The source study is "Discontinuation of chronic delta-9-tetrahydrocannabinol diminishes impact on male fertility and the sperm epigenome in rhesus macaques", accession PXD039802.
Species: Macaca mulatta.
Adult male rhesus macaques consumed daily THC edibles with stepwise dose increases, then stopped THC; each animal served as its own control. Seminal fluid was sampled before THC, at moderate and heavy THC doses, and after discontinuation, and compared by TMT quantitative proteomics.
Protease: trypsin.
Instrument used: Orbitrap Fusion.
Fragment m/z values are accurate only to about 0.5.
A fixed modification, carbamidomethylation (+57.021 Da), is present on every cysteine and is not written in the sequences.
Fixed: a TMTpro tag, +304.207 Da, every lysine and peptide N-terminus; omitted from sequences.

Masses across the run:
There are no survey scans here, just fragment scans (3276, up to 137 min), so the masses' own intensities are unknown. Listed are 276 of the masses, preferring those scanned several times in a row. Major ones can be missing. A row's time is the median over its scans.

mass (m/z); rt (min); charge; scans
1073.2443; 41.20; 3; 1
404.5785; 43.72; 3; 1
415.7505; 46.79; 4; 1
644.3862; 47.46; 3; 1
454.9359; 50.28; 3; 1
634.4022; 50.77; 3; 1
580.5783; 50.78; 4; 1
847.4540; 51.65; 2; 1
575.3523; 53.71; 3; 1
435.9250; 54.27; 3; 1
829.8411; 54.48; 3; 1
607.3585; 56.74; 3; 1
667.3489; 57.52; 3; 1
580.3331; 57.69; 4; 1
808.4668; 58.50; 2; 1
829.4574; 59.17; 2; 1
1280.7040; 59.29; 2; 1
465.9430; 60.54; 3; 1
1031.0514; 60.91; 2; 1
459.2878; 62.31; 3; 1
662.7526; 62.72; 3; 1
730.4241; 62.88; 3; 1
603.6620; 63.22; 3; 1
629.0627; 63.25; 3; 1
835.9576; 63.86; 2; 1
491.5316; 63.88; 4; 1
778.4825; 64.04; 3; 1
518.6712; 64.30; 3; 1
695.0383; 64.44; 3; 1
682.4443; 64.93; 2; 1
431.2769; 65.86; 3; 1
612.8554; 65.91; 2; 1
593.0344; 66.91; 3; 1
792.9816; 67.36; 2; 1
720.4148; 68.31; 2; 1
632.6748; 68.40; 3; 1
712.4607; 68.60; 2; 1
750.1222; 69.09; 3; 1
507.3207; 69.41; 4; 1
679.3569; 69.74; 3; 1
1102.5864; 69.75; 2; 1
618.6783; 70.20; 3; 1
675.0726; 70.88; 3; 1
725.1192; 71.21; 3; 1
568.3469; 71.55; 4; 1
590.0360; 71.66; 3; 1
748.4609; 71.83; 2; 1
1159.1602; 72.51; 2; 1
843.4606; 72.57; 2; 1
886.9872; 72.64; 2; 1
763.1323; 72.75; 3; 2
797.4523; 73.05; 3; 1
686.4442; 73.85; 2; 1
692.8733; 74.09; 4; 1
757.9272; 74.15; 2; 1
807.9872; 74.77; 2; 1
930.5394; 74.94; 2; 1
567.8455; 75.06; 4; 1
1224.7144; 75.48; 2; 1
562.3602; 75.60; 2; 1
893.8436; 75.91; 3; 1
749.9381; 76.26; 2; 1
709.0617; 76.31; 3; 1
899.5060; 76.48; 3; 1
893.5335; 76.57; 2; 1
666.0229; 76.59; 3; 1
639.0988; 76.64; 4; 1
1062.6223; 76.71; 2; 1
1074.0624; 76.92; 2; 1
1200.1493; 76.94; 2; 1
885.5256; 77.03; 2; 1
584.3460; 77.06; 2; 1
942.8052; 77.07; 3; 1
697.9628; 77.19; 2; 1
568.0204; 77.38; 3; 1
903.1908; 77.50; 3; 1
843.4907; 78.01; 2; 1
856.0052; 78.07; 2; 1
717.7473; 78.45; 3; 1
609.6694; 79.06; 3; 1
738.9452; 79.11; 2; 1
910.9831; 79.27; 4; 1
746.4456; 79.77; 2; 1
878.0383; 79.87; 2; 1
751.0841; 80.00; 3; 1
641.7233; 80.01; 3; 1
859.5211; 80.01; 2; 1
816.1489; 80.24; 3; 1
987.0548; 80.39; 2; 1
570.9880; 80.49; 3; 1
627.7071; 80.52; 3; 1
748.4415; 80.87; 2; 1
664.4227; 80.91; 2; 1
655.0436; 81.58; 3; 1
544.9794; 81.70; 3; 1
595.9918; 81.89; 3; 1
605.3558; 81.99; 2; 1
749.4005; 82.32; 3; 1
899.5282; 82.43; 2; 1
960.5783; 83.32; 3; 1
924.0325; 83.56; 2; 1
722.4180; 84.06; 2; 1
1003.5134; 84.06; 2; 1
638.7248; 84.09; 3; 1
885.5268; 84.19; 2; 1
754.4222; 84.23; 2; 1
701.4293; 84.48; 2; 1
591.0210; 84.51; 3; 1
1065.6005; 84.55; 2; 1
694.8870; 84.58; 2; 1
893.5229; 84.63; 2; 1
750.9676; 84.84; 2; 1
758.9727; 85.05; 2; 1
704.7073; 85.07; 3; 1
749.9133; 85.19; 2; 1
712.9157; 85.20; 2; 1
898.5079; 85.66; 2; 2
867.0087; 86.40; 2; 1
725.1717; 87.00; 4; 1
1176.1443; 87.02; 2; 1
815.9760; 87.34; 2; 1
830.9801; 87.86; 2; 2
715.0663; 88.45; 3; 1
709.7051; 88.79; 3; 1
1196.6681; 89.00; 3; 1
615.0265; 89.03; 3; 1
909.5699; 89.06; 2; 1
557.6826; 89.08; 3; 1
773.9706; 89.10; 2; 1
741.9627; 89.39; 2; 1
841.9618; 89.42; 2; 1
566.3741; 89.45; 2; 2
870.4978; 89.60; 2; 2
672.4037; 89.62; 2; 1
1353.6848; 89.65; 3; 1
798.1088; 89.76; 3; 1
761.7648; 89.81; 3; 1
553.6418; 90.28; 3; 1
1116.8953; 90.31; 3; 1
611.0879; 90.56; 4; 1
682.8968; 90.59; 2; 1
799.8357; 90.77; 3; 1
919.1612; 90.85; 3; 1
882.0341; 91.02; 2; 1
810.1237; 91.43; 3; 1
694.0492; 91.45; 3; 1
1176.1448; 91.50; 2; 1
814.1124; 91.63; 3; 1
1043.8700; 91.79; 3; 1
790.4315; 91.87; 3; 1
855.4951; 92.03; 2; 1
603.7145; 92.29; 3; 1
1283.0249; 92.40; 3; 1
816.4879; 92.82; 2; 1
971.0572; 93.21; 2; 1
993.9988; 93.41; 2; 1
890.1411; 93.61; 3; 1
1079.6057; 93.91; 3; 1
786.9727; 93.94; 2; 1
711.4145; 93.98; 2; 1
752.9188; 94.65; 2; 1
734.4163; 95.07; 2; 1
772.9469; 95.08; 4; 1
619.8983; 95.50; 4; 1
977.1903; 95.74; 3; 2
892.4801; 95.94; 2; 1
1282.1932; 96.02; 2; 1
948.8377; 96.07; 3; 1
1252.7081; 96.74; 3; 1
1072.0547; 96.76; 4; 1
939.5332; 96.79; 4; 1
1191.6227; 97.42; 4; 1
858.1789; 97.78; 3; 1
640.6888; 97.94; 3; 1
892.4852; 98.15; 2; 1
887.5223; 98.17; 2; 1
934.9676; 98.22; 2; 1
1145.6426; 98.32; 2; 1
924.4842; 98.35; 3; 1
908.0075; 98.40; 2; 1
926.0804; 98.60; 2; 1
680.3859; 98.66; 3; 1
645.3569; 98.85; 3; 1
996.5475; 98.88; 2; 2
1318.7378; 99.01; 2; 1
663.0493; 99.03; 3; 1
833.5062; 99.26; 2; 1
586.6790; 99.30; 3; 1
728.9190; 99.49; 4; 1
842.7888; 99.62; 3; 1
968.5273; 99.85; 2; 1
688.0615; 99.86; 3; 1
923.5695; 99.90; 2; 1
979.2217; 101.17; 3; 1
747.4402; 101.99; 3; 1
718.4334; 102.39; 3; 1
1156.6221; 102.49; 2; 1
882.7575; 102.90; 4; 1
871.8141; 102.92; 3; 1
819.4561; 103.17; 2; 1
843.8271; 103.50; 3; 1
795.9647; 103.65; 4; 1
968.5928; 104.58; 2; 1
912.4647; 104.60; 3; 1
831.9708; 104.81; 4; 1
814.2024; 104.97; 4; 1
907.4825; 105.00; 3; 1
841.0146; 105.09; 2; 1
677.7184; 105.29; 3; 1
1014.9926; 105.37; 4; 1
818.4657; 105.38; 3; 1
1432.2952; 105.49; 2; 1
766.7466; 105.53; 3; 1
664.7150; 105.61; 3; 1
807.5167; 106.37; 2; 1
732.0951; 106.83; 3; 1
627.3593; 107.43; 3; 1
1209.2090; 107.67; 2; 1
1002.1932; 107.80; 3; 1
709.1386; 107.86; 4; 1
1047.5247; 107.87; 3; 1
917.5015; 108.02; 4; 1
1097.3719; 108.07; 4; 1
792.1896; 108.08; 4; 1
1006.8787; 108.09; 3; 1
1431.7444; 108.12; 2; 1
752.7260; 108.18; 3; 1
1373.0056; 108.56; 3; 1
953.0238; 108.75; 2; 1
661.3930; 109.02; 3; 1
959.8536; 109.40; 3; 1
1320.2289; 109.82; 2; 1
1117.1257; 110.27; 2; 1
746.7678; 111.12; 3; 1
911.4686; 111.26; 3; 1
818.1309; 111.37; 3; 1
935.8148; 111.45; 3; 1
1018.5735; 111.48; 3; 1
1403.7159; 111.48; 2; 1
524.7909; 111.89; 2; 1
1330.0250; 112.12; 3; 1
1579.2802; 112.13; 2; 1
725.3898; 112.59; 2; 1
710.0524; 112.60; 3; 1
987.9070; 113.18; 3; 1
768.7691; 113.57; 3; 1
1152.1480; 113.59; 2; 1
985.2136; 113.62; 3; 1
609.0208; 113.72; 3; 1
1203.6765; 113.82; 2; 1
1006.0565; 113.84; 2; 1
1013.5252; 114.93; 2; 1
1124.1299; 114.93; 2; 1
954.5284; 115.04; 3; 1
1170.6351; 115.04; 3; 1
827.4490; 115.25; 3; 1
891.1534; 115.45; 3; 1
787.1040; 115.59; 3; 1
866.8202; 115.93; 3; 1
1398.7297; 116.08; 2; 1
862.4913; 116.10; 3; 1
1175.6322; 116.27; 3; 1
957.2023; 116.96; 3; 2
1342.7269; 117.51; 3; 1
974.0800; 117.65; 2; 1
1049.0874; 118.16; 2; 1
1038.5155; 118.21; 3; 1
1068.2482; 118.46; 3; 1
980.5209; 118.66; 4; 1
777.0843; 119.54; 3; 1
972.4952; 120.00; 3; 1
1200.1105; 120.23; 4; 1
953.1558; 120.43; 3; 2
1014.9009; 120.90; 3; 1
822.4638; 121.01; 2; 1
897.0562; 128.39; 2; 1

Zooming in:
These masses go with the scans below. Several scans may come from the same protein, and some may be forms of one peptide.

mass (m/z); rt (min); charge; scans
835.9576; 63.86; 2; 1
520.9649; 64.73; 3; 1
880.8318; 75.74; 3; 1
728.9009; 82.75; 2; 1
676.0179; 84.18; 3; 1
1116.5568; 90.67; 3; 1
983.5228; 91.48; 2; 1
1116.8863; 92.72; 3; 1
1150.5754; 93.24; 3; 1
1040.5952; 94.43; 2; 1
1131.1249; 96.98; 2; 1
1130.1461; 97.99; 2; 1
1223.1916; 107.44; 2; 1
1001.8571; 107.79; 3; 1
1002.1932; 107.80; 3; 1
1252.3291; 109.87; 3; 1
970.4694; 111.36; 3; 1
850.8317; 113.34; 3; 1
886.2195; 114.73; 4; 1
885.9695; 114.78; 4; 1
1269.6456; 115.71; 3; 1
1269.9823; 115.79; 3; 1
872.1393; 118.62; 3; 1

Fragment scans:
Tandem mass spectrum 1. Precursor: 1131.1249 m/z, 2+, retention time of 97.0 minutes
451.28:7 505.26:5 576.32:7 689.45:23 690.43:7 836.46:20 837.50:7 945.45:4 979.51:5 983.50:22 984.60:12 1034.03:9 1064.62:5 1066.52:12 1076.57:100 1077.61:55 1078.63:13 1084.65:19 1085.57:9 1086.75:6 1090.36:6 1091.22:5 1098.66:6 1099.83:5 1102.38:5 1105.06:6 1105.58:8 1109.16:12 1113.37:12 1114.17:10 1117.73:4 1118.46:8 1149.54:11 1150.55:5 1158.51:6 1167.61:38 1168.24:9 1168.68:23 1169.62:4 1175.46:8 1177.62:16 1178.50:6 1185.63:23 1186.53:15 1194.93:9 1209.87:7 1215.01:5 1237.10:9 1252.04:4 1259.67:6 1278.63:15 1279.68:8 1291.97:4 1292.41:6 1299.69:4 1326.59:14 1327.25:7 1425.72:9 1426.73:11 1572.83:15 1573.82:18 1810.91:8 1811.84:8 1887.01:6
Marked peaks:
mz,ion
451.28,y1
979.51,y6
1076.57,y7
1177.62,y8
1278.63,y9
1425.72,y10
1572.83,y11
505.26,b2
576.32,b3
689.45,b4
836.46,b5
983.50,b6
1084.65,b7
1185.63,b8
1810.91,b14
1066.52,b7-H2O
1167.61,b8-H2O
690.43,b4 13C
837.50,b5 13C
984.60,b6 13C
1077.61,y7 13C
1085.57,b7 13C
1178.50,y8 13C
1186.53,b8 13C
1279.68,y9 13C
1573.82,y11 13C
1811.84,b14 13C
Matches:
1. AEAIFFTTPPCSALK: confident, 99%
From: Anosmin-1 (ANOS1, F7E9U7)

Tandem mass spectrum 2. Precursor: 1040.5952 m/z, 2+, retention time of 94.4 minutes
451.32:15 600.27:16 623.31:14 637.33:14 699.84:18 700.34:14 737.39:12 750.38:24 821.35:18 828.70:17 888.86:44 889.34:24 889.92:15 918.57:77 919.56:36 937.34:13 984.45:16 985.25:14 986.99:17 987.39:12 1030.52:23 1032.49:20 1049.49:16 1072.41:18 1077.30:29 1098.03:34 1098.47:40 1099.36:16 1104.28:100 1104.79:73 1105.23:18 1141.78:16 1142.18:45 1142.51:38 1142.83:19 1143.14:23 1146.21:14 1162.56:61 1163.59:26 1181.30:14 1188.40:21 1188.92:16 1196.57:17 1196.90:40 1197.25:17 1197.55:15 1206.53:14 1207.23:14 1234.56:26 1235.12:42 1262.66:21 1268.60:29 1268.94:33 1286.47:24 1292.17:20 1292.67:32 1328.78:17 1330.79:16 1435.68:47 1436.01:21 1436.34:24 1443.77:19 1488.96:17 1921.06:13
Marked peaks:
mz,ion
451.32,y1
637.33,y2
750.38,y3
821.35,y4
918.57,y5
1049.49,b8
1162.56,b9
1330.79,b11
1443.77,b12
1032.49,b8-NH3
919.56,y5 13C
1163.59,b9 13C
Matches:
1. GGGTLCAQLPALWK: probable, 90%
From: Deoxyribonuclease-2-alpha (DNASE2, F6YXJ2)

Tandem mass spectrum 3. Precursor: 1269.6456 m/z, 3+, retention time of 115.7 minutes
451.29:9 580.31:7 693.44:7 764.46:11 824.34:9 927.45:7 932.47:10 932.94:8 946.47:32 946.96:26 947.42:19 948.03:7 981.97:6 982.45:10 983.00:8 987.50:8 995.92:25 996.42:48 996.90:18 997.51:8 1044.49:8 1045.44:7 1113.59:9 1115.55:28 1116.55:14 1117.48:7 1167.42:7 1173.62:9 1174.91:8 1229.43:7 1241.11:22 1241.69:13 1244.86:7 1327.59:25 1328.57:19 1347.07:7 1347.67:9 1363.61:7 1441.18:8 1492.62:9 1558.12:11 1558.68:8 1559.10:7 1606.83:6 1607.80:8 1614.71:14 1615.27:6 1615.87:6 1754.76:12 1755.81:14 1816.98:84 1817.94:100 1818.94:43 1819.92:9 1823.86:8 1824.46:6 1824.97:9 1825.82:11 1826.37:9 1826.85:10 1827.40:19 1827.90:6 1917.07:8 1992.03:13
Marked peaks:
mz,ion
451.29,y1
580.31,y2
693.44,y3
764.46,y4
927.45,y5
1113.59,y6
1363.61,y8
1606.83,y10
1816.98,y12
1241.11,y19 2+
1492.62,y24 2+
824.34,b4
987.50,b5
1115.55,b7
1327.59,b9
1754.76,b14
946.47,b15 2+
996.42,b16 2+
1347.67,b22 2+
1441.18,b23 2+
1558.12,b25 2+
1614.71,b26 2+
1607.80,b13-H2O
1044.49,b6 or b17 2+
1116.55,b7 13C
1328.57,b9 13C
1755.81,b14 13C
1817.94,y12 13C
Matches:
1. YLNEYGAPDAGGLEHVPLGWSYWYALEK: confident, 99%
From: N-acetylglucosamine-6-sulfatase (GNS, A0A1D5QTV5)

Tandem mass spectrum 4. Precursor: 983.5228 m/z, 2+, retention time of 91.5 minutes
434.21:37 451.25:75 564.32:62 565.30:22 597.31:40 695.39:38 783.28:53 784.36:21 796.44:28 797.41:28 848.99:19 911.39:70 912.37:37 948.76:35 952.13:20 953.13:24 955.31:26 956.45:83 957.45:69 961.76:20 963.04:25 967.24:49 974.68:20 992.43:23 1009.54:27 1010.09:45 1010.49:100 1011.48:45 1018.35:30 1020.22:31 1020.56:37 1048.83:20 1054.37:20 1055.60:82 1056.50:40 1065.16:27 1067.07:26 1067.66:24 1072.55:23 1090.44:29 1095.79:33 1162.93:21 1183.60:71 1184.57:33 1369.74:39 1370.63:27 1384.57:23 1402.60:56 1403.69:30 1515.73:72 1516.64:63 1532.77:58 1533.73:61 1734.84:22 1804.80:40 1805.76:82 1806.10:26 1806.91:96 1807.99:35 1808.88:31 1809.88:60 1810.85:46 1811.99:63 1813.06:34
Marked peaks:
mz,ion
451.25,y1
564.32,y2
695.39,y3
796.44,y4
956.45,y5
1055.60,y6
1183.60,y7
1369.74,y8
1532.77,y9
434.21,b1
597.31,b2
783.28,b3
911.39,b4
1010.49,b5
1402.60,b8
1515.73,b9
992.43,b5-H2O
1384.57,b8-H2O
974.68,precursor-H2O 2+
565.30,y2 13C
784.36,b3 13C
912.37,b4 13C
1011.48,b5 13C
1056.50,y6 13C
1184.57,y7 13C
1370.63,y8 13C
1403.69,b8 13C
1516.64,b9 13C
1533.73,y9 13C
Matches:
1. EYWQVCTMLK: confident, 99%
From: Vanin 2 (VNN2, A0A5F7ZPM4)

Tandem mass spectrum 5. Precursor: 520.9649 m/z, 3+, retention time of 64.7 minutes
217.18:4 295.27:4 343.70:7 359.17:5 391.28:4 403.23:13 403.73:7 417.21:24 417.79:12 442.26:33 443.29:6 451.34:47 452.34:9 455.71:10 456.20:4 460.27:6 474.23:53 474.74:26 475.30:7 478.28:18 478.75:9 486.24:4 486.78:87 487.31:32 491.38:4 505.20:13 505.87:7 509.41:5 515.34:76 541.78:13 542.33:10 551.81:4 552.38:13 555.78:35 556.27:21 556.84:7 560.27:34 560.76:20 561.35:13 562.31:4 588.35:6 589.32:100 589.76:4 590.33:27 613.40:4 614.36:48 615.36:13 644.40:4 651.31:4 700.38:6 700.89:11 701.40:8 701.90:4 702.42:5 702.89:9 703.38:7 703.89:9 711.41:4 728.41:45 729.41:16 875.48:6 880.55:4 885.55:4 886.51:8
Marked peaks:
mz,ion
451.34,y1
614.36,y2
728.41,y3
875.48,y4
486.78,y5 2+
560.27,y6 2+
442.26,b1
589.32,b2
343.70,b3 2+
417.21,b4 2+
474.23,b5 2+
555.78,b6 2+
711.41,y3-NH3
515.34,precursor-H2O 3+
443.29,b1 13C
452.34,y1 13C
615.36,y2 13C
729.41,y3 13C
Matches:
1. HFPFNYK: confident, 99%
From: Epididymal sperm-binding protein 1 (ELSPBP1, D1YSI4)

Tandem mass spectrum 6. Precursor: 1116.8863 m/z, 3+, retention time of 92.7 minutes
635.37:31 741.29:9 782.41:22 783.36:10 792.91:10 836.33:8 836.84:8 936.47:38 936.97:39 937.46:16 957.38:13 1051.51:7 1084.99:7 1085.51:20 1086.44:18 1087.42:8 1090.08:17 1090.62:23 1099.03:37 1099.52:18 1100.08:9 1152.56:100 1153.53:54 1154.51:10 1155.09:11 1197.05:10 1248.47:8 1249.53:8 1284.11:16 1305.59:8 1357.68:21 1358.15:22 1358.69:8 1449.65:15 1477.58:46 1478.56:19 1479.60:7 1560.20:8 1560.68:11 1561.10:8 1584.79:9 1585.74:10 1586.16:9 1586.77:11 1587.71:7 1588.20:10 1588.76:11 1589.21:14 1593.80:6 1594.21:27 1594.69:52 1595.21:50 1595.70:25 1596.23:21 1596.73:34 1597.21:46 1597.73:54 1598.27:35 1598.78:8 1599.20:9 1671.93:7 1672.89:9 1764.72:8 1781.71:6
Marked peaks:
mz,ion
635.37,y5
782.41,y6
1152.56,y9
1584.79,y10
1671.93,y11
936.97,y13 2+
1051.51,y16 2+
1197.05,y18 2+
741.29,b3
1085.51,b6
1248.47,b7
1305.59,b8
1477.58,b10
1764.72,b13
1099.03,b14 2+
1284.11,b17 2+
1358.15,b18 2+
1588.20,b22 2+
1090.08,b14-H2O 2+
783.36,y6 13C
1153.53,y9 13C
1478.56,b10 13C
1585.74,y10 13C
Matches:
1. FCETNEYGGN(deam)SLSKPCIFPSIYR: probable, 85%
2. FCETN(deam)EYGGNSLSKPCIFPSIYR: unlikely, 15%
The doubt is over which residue is modified.
From: Epididymal sperm-binding protein 1 (ELSPBP1, D1YSI4)

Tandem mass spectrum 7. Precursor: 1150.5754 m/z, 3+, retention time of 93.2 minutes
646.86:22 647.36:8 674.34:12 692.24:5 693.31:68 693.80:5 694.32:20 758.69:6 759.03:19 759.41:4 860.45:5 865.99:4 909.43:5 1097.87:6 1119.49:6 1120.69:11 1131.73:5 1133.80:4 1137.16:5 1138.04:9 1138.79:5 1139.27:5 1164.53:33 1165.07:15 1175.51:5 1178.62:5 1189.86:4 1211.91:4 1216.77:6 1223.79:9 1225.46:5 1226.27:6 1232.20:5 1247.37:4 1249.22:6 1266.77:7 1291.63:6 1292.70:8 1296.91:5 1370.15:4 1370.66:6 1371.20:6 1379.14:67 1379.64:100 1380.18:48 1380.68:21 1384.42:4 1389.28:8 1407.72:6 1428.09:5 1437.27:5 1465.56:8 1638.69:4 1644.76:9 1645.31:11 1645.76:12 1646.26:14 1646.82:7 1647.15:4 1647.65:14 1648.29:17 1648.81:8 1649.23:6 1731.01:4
Marked peaks: no ion series assigned
Matches: unknown

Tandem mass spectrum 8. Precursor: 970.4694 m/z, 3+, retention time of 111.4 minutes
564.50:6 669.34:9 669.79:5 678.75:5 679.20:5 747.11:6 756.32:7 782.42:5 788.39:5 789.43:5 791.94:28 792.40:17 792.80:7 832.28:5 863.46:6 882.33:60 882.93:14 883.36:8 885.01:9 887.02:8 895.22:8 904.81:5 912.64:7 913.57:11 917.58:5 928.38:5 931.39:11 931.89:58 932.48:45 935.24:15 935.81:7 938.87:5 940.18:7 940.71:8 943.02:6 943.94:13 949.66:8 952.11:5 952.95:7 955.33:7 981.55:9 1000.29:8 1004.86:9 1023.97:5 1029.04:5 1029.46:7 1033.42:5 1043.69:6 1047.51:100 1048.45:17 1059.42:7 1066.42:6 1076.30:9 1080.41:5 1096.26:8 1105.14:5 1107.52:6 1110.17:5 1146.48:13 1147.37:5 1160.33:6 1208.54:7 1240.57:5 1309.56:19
Marked peaks:
mz,ion
679.20,y5
792.40,y6
863.46,y7
1047.51,y9
1146.48,y10
1309.56,y11
788.39,b5
1107.52,b8
1208.54,b9
882.33,b14 2+
931.89,b15 2+
1029.46,y9-H2O
791.94,b13-H2O 2+
1048.45,y9 13C
1147.37,y10 13C
Matches:
1. ALIGEMGMTFSSAYVPSALCCPSR: probable, 90%
From: N-acetylglucosamine-6-sulfatase (GNS, A0A1D5QTV5)

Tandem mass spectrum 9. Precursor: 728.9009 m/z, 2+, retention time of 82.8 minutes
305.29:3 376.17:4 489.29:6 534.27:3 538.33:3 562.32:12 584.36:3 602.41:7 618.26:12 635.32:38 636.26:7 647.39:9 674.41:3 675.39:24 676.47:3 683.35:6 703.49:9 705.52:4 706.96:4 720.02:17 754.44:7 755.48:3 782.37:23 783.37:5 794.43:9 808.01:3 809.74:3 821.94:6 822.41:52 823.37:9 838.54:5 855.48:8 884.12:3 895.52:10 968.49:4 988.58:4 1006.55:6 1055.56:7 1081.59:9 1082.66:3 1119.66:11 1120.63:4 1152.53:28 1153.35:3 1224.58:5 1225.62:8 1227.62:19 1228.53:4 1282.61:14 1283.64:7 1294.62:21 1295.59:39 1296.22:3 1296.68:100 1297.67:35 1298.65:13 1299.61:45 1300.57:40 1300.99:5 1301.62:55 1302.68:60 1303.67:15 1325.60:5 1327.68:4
Marked peaks:
mz,ion
538.33,y4
635.32,y5
782.37,y6
895.52,y7
1055.56,y8
562.32,b2
675.39,b3
822.41,b4
1006.55,b6
1119.66,b7
1282.61,b8
618.26,y5-NH3
988.58,b6-H2O
534.27,a2
647.39,a3
794.43,a4
720.02,precursor-H2O 2+
636.26,y5 13C
676.47,b3 13C
783.37,y6 13C
823.37,b4 13C
1120.63,b7 13C
1283.64,b8 13C
Matches:
1. PCIFPSIYR: confident, 99%
From: Epididymal sperm-binding protein 1 (ELSPBP1, D1YSI4)

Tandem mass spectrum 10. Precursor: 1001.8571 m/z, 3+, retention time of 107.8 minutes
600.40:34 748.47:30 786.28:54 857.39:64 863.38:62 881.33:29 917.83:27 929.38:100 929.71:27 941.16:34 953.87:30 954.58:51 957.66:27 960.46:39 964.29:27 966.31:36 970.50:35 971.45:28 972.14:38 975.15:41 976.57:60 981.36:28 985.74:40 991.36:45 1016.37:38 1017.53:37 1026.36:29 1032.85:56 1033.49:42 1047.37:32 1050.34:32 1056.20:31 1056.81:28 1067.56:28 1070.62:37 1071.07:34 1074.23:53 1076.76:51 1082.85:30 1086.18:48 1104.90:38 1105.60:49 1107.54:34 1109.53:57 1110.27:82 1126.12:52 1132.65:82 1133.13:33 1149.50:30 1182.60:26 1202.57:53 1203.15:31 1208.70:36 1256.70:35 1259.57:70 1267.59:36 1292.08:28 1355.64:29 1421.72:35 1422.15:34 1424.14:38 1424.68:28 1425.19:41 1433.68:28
Marked peaks:
mz,ion
600.40,y5
786.28,y6
857.39,y7
970.50,y8
1107.54,y9
1208.70,y10
1355.64,y11
1071.07,y19 2+
863.38,b5
976.57,b6
1033.49,b7
1132.65,b8
1433.68,b11
1074.23,b17 2+
1109.53,b18 2+
1202.57,b19 2+
1259.57,b20 2+
971.45,y8 13C
Matches:
1. LGCEVLGVSVDSQFTHLAWINTPR: confident, 99%
From: Peroxiredoxin-2 (PRDX2, G7NLB5)

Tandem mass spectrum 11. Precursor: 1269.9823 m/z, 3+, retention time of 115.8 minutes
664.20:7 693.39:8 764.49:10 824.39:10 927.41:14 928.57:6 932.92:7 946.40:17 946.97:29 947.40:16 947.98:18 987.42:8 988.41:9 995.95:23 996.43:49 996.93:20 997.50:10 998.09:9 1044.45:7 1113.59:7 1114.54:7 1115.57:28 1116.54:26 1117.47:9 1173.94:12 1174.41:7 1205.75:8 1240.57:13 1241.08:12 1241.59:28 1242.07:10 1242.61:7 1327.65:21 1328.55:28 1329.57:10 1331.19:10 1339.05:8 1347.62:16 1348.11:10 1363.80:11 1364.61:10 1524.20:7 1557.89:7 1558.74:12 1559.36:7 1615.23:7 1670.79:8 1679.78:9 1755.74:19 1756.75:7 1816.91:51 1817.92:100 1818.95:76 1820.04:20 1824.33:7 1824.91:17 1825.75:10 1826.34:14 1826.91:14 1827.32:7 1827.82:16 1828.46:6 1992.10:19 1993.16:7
Marked peaks:
mz,ion
693.39,y3
764.49,y4
927.41,y5
1113.59,y6
1363.80,y8
1816.91,y12
1240.57,y19 2+
824.39,b4
987.42,b5
1115.57,b7
1327.65,b9
946.40,b15 2+
996.43,b16 2+
1347.62,b22 2+
1557.89,b25 2+
928.57,y5 13C
1364.61,y8 13C
Matches:
1. YLNEYGAPDAGGLEHVPLGWSYWYALEK at M+1: probable, 90%
From: N-acetylglucosamine-6-sulfatase (GNS, A0A1D5QTV5)

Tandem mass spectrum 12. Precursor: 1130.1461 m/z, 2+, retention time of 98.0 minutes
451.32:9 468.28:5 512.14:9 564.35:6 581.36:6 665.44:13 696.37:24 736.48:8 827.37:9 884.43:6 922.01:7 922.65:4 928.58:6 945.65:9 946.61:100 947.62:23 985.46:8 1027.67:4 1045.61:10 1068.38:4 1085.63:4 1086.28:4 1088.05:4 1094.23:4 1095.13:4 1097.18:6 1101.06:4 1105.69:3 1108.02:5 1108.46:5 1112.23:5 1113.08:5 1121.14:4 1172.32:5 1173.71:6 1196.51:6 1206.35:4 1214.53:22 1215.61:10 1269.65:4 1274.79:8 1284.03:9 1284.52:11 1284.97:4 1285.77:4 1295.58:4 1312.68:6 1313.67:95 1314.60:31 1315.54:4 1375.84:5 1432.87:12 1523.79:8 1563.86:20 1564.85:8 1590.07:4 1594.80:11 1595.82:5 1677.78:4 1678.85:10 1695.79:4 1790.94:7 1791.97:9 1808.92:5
Marked peaks:
mz,ion
451.32,y1
564.35,y2
665.44,y3
736.48,y4
946.61,y6
1045.61,y7
1173.71,y8
1274.79,y9
1375.84,y10
1432.87,y11
1563.86,y12
1791.97,y14
468.28,b1
581.36,b2
696.37,b3
827.37,b4
884.43,b5
985.46,b6
1214.53,b8
1313.67,b9
1523.79,b11
1594.80,b12
1695.79,b13
1808.92,b14
928.58,y6-H2O
1027.67,y7-H2O
1196.51,b8-H2O
1295.58,b9-H2O
1677.78,b13-H2O
1790.94,b14-H2O
1678.85,y13 or b13-NH3
1121.14,precursor-H2O 2+
947.62,y6 13C
1215.61,b8 13C
1314.60,b9 13C
1564.85,y12 13C
1595.82,b12 13C
Matches:
1. YLDMGTTQVPLATLK: confident, 99%
From: a variant or close relative of LRRC37A/B like protein 1 C-terminal domain-containing protein (LOC716147, A0A5F8A484)

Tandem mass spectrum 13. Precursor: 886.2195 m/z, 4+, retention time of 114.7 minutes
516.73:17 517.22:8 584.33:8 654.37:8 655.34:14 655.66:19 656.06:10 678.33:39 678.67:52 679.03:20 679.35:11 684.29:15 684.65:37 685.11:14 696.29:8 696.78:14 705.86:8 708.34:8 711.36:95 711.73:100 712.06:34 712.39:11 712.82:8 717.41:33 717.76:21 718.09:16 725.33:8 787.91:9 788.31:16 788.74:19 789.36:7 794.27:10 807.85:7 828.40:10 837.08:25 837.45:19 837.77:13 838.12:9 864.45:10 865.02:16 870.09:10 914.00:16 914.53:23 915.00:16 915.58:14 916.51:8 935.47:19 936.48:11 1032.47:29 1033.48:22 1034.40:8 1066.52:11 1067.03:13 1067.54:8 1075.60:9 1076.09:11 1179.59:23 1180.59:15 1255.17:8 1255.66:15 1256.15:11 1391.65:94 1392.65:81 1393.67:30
Marked peaks:
mz,ion
654.37,y6
725.33,y7
935.47,y9
1032.47,y10
516.73,y10 2+
1179.59,y11
1391.65,y13
696.29,y13 2+
584.33,b8 2+
807.85,b12 2+
864.45,b13 2+
914.00,b14 2+
655.66,b15 3+
684.65,b16 3+
1076.09,b17 2+
717.41,b17 3+
788.31,b19 3+
1255.66,b20 2+
708.34,y7-NH3
1066.52,b17-H2O 2+
936.48,y9 13C
1033.48,y10 13C
1180.59,y11 13C
1392.65,y13 13C
Matches:
1. GVLLLDHDGGFWLVHSVPDFPPLASSAAYR at M+1: confident, 99%
From: Deoxyribonuclease-2-alpha (DNASE2, F6YXJ2)

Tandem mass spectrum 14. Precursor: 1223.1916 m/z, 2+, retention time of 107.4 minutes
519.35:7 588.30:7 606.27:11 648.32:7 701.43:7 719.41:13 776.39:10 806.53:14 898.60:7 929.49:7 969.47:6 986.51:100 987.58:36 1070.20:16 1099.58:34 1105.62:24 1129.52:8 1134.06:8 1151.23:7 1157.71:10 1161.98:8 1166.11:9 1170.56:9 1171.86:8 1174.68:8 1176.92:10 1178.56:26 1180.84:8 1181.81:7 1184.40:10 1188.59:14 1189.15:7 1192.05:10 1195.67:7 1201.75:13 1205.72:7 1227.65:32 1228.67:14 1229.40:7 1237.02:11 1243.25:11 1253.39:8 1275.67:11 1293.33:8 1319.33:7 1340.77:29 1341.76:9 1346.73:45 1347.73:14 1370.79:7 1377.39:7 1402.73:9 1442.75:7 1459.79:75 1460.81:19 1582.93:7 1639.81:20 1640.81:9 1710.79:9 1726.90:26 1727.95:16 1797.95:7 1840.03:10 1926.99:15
Marked peaks:
mz,ion
648.32,y5
776.39,y6
986.51,y8
1099.58,y9
1170.56,y10
1227.65,y11
1340.77,y12
1582.93,y14
1639.81,y15
1726.90,y16
1840.03,y17
1926.99,y18
519.35,b2
606.27,b3
719.41,b4
806.53,b5
1105.62,b8
1275.67,b10
1346.73,b11
1459.79,b12
1797.95,b15
969.47,y8-NH3
588.30,b3-H2O
701.43,b4-H2O
1201.75,b9-NH3
1442.75,b12-NH3
987.58,y8 13C
1228.67,y11 13C
1341.76,y12 13C
1347.73,b11 13C
1460.81,b12 13C
1640.81,y15 13C
1727.95,y16 13C
Matches:
1. TLSLSGNQLGALPLQLCSLR: confident, 99%
From: Leucine-rich repeat-containing protein 57 (LRRC57, F7G5L7)

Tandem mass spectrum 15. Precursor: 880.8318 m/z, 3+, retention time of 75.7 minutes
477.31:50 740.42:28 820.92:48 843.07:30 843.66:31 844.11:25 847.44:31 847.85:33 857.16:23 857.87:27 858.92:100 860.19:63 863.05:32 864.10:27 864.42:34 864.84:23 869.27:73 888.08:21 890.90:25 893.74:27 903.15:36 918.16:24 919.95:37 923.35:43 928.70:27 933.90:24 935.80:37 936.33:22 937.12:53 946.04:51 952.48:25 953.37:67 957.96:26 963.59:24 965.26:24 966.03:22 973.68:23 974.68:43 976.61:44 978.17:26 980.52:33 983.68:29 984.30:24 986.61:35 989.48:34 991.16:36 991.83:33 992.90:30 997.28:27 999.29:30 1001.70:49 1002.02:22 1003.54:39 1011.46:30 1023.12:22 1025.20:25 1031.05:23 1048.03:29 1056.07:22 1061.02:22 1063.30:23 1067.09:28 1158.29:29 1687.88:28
Marked peaks:
mz,ion
1003.54,y6
1687.88,y14
952.48,y16 2+
477.31,b3 2+
740.42,b9 2+
863.05,b12 2+
1067.09,b15 2+
Matches:
1. KTDPSLGATSASFNFGK: probable, 85%
2. other: unlikely, 15%
From: Nuclear pore complex protein Nup50 (NUP50, F6YDF5)

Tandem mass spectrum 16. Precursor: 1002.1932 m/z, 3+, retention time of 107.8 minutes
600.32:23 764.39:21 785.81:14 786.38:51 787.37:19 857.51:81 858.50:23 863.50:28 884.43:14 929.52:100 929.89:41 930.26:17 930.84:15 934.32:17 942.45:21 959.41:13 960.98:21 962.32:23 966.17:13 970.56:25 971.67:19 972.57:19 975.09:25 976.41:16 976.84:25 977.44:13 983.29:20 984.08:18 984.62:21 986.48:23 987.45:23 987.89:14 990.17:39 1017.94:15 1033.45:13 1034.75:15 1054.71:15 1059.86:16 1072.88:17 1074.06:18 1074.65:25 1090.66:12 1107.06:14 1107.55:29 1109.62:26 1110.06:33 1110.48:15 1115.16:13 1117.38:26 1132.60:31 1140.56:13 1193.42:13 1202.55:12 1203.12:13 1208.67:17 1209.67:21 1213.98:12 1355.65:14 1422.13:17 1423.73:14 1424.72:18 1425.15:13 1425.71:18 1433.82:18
Marked peaks:
mz,ion
600.32,y5
786.38,y6
857.51,y7
970.56,y8
1107.55,y9
1208.67,y10
1355.65,y11
785.81,y13 2+
986.48,y17 2+
764.39,b4
863.50,b5
1132.60,b8
1433.82,b11
1074.06,b17 2+
1110.06,b18 2+
787.37,y6 13C
858.50,y7 13C
971.67,y8 13C
Matches:
1. LGCEVLGVSVDSQFTHLAWINTPR at M+1: probable, 90%
From: Peroxiredoxin-2 (PRDX2, G7NLB5)

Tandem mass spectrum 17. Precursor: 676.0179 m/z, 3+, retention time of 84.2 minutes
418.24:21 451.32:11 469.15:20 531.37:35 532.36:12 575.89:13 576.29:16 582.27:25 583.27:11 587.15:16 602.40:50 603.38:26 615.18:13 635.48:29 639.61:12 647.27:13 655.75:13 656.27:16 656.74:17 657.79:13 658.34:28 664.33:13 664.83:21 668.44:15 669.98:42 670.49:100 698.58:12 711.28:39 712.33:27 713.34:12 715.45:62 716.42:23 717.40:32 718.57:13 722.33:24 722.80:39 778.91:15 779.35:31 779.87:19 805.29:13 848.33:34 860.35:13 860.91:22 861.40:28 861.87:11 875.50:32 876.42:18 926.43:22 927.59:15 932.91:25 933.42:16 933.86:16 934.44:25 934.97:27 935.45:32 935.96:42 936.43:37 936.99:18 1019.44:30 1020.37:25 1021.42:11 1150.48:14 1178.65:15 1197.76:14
Marked peaks: no ion series assigned
Matches: no peptide assigned

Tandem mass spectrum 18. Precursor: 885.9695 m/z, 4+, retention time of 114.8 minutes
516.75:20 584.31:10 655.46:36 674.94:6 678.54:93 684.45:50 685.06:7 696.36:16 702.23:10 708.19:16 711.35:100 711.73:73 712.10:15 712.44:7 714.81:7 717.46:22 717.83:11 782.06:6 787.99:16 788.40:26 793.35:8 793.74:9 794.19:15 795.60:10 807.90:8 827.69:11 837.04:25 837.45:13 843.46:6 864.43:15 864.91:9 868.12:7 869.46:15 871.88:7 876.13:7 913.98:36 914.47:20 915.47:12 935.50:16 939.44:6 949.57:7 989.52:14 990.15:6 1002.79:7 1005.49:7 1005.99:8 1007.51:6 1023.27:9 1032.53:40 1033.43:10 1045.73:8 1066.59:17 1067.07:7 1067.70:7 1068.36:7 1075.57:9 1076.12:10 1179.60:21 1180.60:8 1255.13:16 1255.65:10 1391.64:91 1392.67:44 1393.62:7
Marked peaks:
mz,ion
935.50,y9
1032.53,y10
516.75,y10 2+
1179.60,y11
1391.64,y13
696.36,y13 2+
990.15,y27 3+
584.31,b8 2+
714.81,b11 2+
807.90,b12 2+
864.43,b13 2+
913.98,b14 2+
655.46,b15 3+
684.45,b16 3+
1075.57,b17 2+
788.40,b19 3+
1255.13,b20 2+
837.45,b20 3+
1066.59,b17-H2O 2+
1033.43,y10 13C
1180.60,y11 13C
1392.67,y13 13C
Matches:
1. GVLLLDHDGGFWLVHSVPDFPPLASSAAYR: confident, 99%
From: Deoxyribonuclease-2-alpha (DNASE2, F6YXJ2)

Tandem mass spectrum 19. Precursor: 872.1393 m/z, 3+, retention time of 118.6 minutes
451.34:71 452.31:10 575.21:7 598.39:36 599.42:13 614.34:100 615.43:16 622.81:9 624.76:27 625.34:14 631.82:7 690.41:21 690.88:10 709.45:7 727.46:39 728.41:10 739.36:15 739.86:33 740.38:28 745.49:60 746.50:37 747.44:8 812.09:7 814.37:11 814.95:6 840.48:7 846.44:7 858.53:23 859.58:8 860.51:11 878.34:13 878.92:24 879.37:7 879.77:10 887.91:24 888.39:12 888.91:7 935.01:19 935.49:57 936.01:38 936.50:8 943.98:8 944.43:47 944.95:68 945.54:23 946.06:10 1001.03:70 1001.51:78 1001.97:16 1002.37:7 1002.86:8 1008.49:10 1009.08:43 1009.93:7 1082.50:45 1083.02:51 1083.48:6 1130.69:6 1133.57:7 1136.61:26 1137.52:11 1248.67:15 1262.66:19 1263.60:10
Marked peaks:
mz,ion
451.34,y1
614.34,y2
727.46,y3
858.53,b6
1262.66,b10
631.82,b10 2+
814.37,b13 2+
887.91,b14 2+
944.95,b15 2+
1001.51,b16 2+
1083.02,b17 2+
709.45,y3-H2O
622.81,b10-H2O 2+
935.49,b15-H2O 2+
878.92,y12 2+ or b14-H2O 2+
452.31,y1 13C
615.43,y2 13C
728.41,y3 13C
859.58,b6 13C
1263.60,b10 13C
Matches:
1. NGPVEGAFSVYSDFLLYK: probable, 90%
From: Cathepsin B (CTSB, A0A5F7ZQG5)

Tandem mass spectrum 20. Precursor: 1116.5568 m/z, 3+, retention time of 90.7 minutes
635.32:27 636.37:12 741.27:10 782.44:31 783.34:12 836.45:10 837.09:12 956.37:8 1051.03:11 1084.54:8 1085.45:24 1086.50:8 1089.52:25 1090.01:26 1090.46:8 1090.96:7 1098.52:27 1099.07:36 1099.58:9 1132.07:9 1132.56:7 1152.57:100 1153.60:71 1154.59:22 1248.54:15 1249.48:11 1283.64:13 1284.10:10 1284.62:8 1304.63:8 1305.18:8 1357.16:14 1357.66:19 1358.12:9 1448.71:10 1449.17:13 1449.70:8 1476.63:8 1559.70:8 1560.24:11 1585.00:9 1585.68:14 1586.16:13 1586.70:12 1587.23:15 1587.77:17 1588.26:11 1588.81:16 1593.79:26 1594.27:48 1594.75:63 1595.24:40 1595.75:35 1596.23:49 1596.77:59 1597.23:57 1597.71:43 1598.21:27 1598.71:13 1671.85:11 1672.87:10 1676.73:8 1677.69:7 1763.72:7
Relative to scan 6, this peptide measures about 0.99 Da lighter. Shared peaks include scan 6's b18 2+, b22 2+, y5, y6, y9, y10, y11 and y16 2+.
Marked peaks:
mz,ion
635.32,y5
782.44,y6
1152.57,y9
1585.00,y10
1671.85,y11
836.45,y11 2+
1051.03,y16 2+
1132.07,y17 2+
1304.63,y20 2+
1448.71,y22 2+
741.27,b3
956.37,b5
1085.45,b6
1248.54,b7
1476.63,b10
1676.73,b12
1763.72,b13
1098.52,b14 2+
1283.64,b17 2+
1357.66,b18 2+
1587.77,b22 2+
1089.52,b14-H2O 2+
636.37,y5 13C
783.34,y6 13C
1086.50,b6 13C
1153.60,y9 13C
1249.48,b7 13C
1672.87,y11 13C
1677.69,b12 13C
Matches:
1. FCETNEYGGNSLSKPCIFPSIYR: confident, 99%
From: Epididymal sperm-binding protein 1 (ELSPBP1, D1YSI4)

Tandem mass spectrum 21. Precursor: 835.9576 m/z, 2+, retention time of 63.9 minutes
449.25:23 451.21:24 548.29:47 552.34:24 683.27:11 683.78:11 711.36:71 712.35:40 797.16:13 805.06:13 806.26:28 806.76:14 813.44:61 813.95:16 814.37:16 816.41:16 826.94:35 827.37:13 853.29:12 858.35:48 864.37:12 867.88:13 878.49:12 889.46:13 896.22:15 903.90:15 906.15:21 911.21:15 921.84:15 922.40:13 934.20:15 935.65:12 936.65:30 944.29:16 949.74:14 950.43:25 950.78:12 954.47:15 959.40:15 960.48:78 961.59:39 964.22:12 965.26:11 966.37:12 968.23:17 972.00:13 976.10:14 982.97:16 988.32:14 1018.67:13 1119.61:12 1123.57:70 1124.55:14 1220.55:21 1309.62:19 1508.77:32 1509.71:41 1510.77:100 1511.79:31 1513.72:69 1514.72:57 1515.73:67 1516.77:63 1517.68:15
Marked peaks:
mz,ion
451.21,y1
552.34,y2
813.44,y4
960.48,y5
1123.57,y6
1309.62,y8
449.25,b2
548.29,b3
711.36,b4
858.35,b5
959.40,b6
1119.61,b7
1220.55,b8
826.94,precursor-H2O 2+
961.59,y5 13C
1124.55,y6 13C
Matches:
1. GSVYFTCTK: confident, 99%
From: Epididymal sperm-binding protein 1 (ELSPBP1, D1YSI4)

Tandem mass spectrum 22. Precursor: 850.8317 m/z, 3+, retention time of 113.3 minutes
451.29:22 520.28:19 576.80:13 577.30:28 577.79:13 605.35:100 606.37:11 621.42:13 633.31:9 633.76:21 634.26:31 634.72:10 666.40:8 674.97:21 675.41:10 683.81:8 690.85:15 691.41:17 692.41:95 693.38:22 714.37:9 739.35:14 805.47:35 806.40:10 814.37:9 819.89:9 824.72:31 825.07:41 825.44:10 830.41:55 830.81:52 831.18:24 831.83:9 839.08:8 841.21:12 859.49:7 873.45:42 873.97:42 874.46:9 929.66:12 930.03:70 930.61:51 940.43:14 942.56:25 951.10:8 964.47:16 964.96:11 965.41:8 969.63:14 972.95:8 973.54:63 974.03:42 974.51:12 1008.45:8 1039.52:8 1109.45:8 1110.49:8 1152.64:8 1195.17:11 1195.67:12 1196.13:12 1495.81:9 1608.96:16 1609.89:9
Marked peaks:
mz,ion
451.29,y1
605.35,y3
692.41,y4
805.47,y5
942.56,y6
714.37,b3
940.43,b5
1039.52,b6
1152.64,b7
633.31,b8 2+
683.81,b9 2+
1495.81,b10
1608.96,b11
873.97,b12 2+
930.03,b13 2+
973.54,b14 2+
690.85,y10-H2O 2+
674.97,b9-H2O 2+
739.35,b10-H2O 2+
606.37,y3 13C
693.38,y4 13C
806.40,y5 13C
1609.89,b11 13C
Matches:
1. YVFPEVLLTEIHLSPGK: confident, 99%
From: Vanin 2 (VNN2, A0A5F7ZPM4)

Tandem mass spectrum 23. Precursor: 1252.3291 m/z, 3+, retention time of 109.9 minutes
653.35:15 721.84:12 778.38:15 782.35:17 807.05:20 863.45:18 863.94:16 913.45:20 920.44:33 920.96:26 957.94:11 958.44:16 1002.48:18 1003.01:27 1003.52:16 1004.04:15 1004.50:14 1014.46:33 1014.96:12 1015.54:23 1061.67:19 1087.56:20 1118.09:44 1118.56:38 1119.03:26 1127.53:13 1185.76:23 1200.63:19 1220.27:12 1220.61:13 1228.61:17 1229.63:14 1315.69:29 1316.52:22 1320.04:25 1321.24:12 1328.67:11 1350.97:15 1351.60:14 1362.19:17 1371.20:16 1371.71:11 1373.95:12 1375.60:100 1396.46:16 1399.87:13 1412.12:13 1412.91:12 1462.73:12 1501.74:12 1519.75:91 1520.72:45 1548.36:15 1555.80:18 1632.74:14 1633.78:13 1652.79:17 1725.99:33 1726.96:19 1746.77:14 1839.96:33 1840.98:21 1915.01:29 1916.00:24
Marked peaks: no ion series assigned
Matches: unidentified

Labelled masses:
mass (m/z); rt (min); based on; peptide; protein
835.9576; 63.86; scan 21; GSVYFTCTK; ELSPBP1
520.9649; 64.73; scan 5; HFPFNYK; ELSPBP1
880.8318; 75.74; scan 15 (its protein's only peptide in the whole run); KTDPSLGATSASFNFGK; NUP50 (rests on one peptide)
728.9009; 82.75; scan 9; PCIFPSIYR; ELSPBP1
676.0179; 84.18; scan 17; unlabelled; -
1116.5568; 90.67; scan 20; FCETNEYGGNSLSKPCIFPSIYR; ELSPBP1
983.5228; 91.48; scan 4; EYWQVCTMLK; VNN2
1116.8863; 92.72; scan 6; FCETNEYGGN(deam)SLSKPCIFPSIYR (site uncertain); ELSPBP1
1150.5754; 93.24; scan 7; unlabelled; -
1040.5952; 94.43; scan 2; GGGTLCAQLPALWK; DNASE2
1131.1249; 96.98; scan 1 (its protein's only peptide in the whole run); AEAIFFTTPPCSALK; ANOS1 (rests on one peptide)
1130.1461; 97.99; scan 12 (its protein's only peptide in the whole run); YLDMGTTQVPLATLK; a variant or close relative of LRRC37A/B like protein 1 C-terminal domain-containing protein (A0A5F8A484) (rests on one peptide)
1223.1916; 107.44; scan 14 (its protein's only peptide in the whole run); TLSLSGNQLGALPLQLCSLR; LRRC57 (rests on one peptide)
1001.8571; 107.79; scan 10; LGCEVLGVSVDSQFTHLAWINTPR; PRDX2
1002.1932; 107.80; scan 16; LGCEVLGVSVDSQFTHLAWINTPR at M+1; PRDX2
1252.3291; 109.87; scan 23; unlabelled; -
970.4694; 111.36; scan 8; ALIGEMGMTFSSAYVPSALCCPSR; GNS
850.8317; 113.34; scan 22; YVFPEVLLTEIHLSPGK; VNN2
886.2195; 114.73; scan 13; GVLLLDHDGGFWLVHSVPDFPPLASSAAYR at M+1; DNASE2
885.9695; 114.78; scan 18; GVLLLDHDGGFWLVHSVPDFPPLASSAAYR; DNASE2
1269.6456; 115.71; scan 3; YLNEYGAPDAGGLEHVPLGWSYWYALEK; GNS
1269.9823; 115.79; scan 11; YLNEYGAPDAGGLEHVPLGWSYWYALEK at M+1; GNS
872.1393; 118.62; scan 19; NGPVEGAFSVYSDFLLYK; CTSB

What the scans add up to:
- Scans 2, 13 and 18: 2 peptides of Deoxyribonuclease-2-alpha (DNASE2, F6YXJ2). These scans cover residues 160-189 and 366-379 of its 404 residues.
- Scans 3, 8 and 11: 2 peptides of N-acetylglucosamine-6-sulfatase (GNS, A0A1D5QTV5). These scans cover residues 72-95 and 150-177 of its 552 residues.
- Scans 4 and 22: 2 peptides of Vanin 2 (VNN2, A0A5F7ZPM4). These scans cover residues 397-406 and 439-455 of its 520 residues.
- Scans 5, 6, 9, 20 and 21: 4 peptides of Epididymal sperm-binding protein 1 (ELSPBP1, D1YSI4). These scans cover residues 37-45, 114-136 and 183-189 of its 223 residues.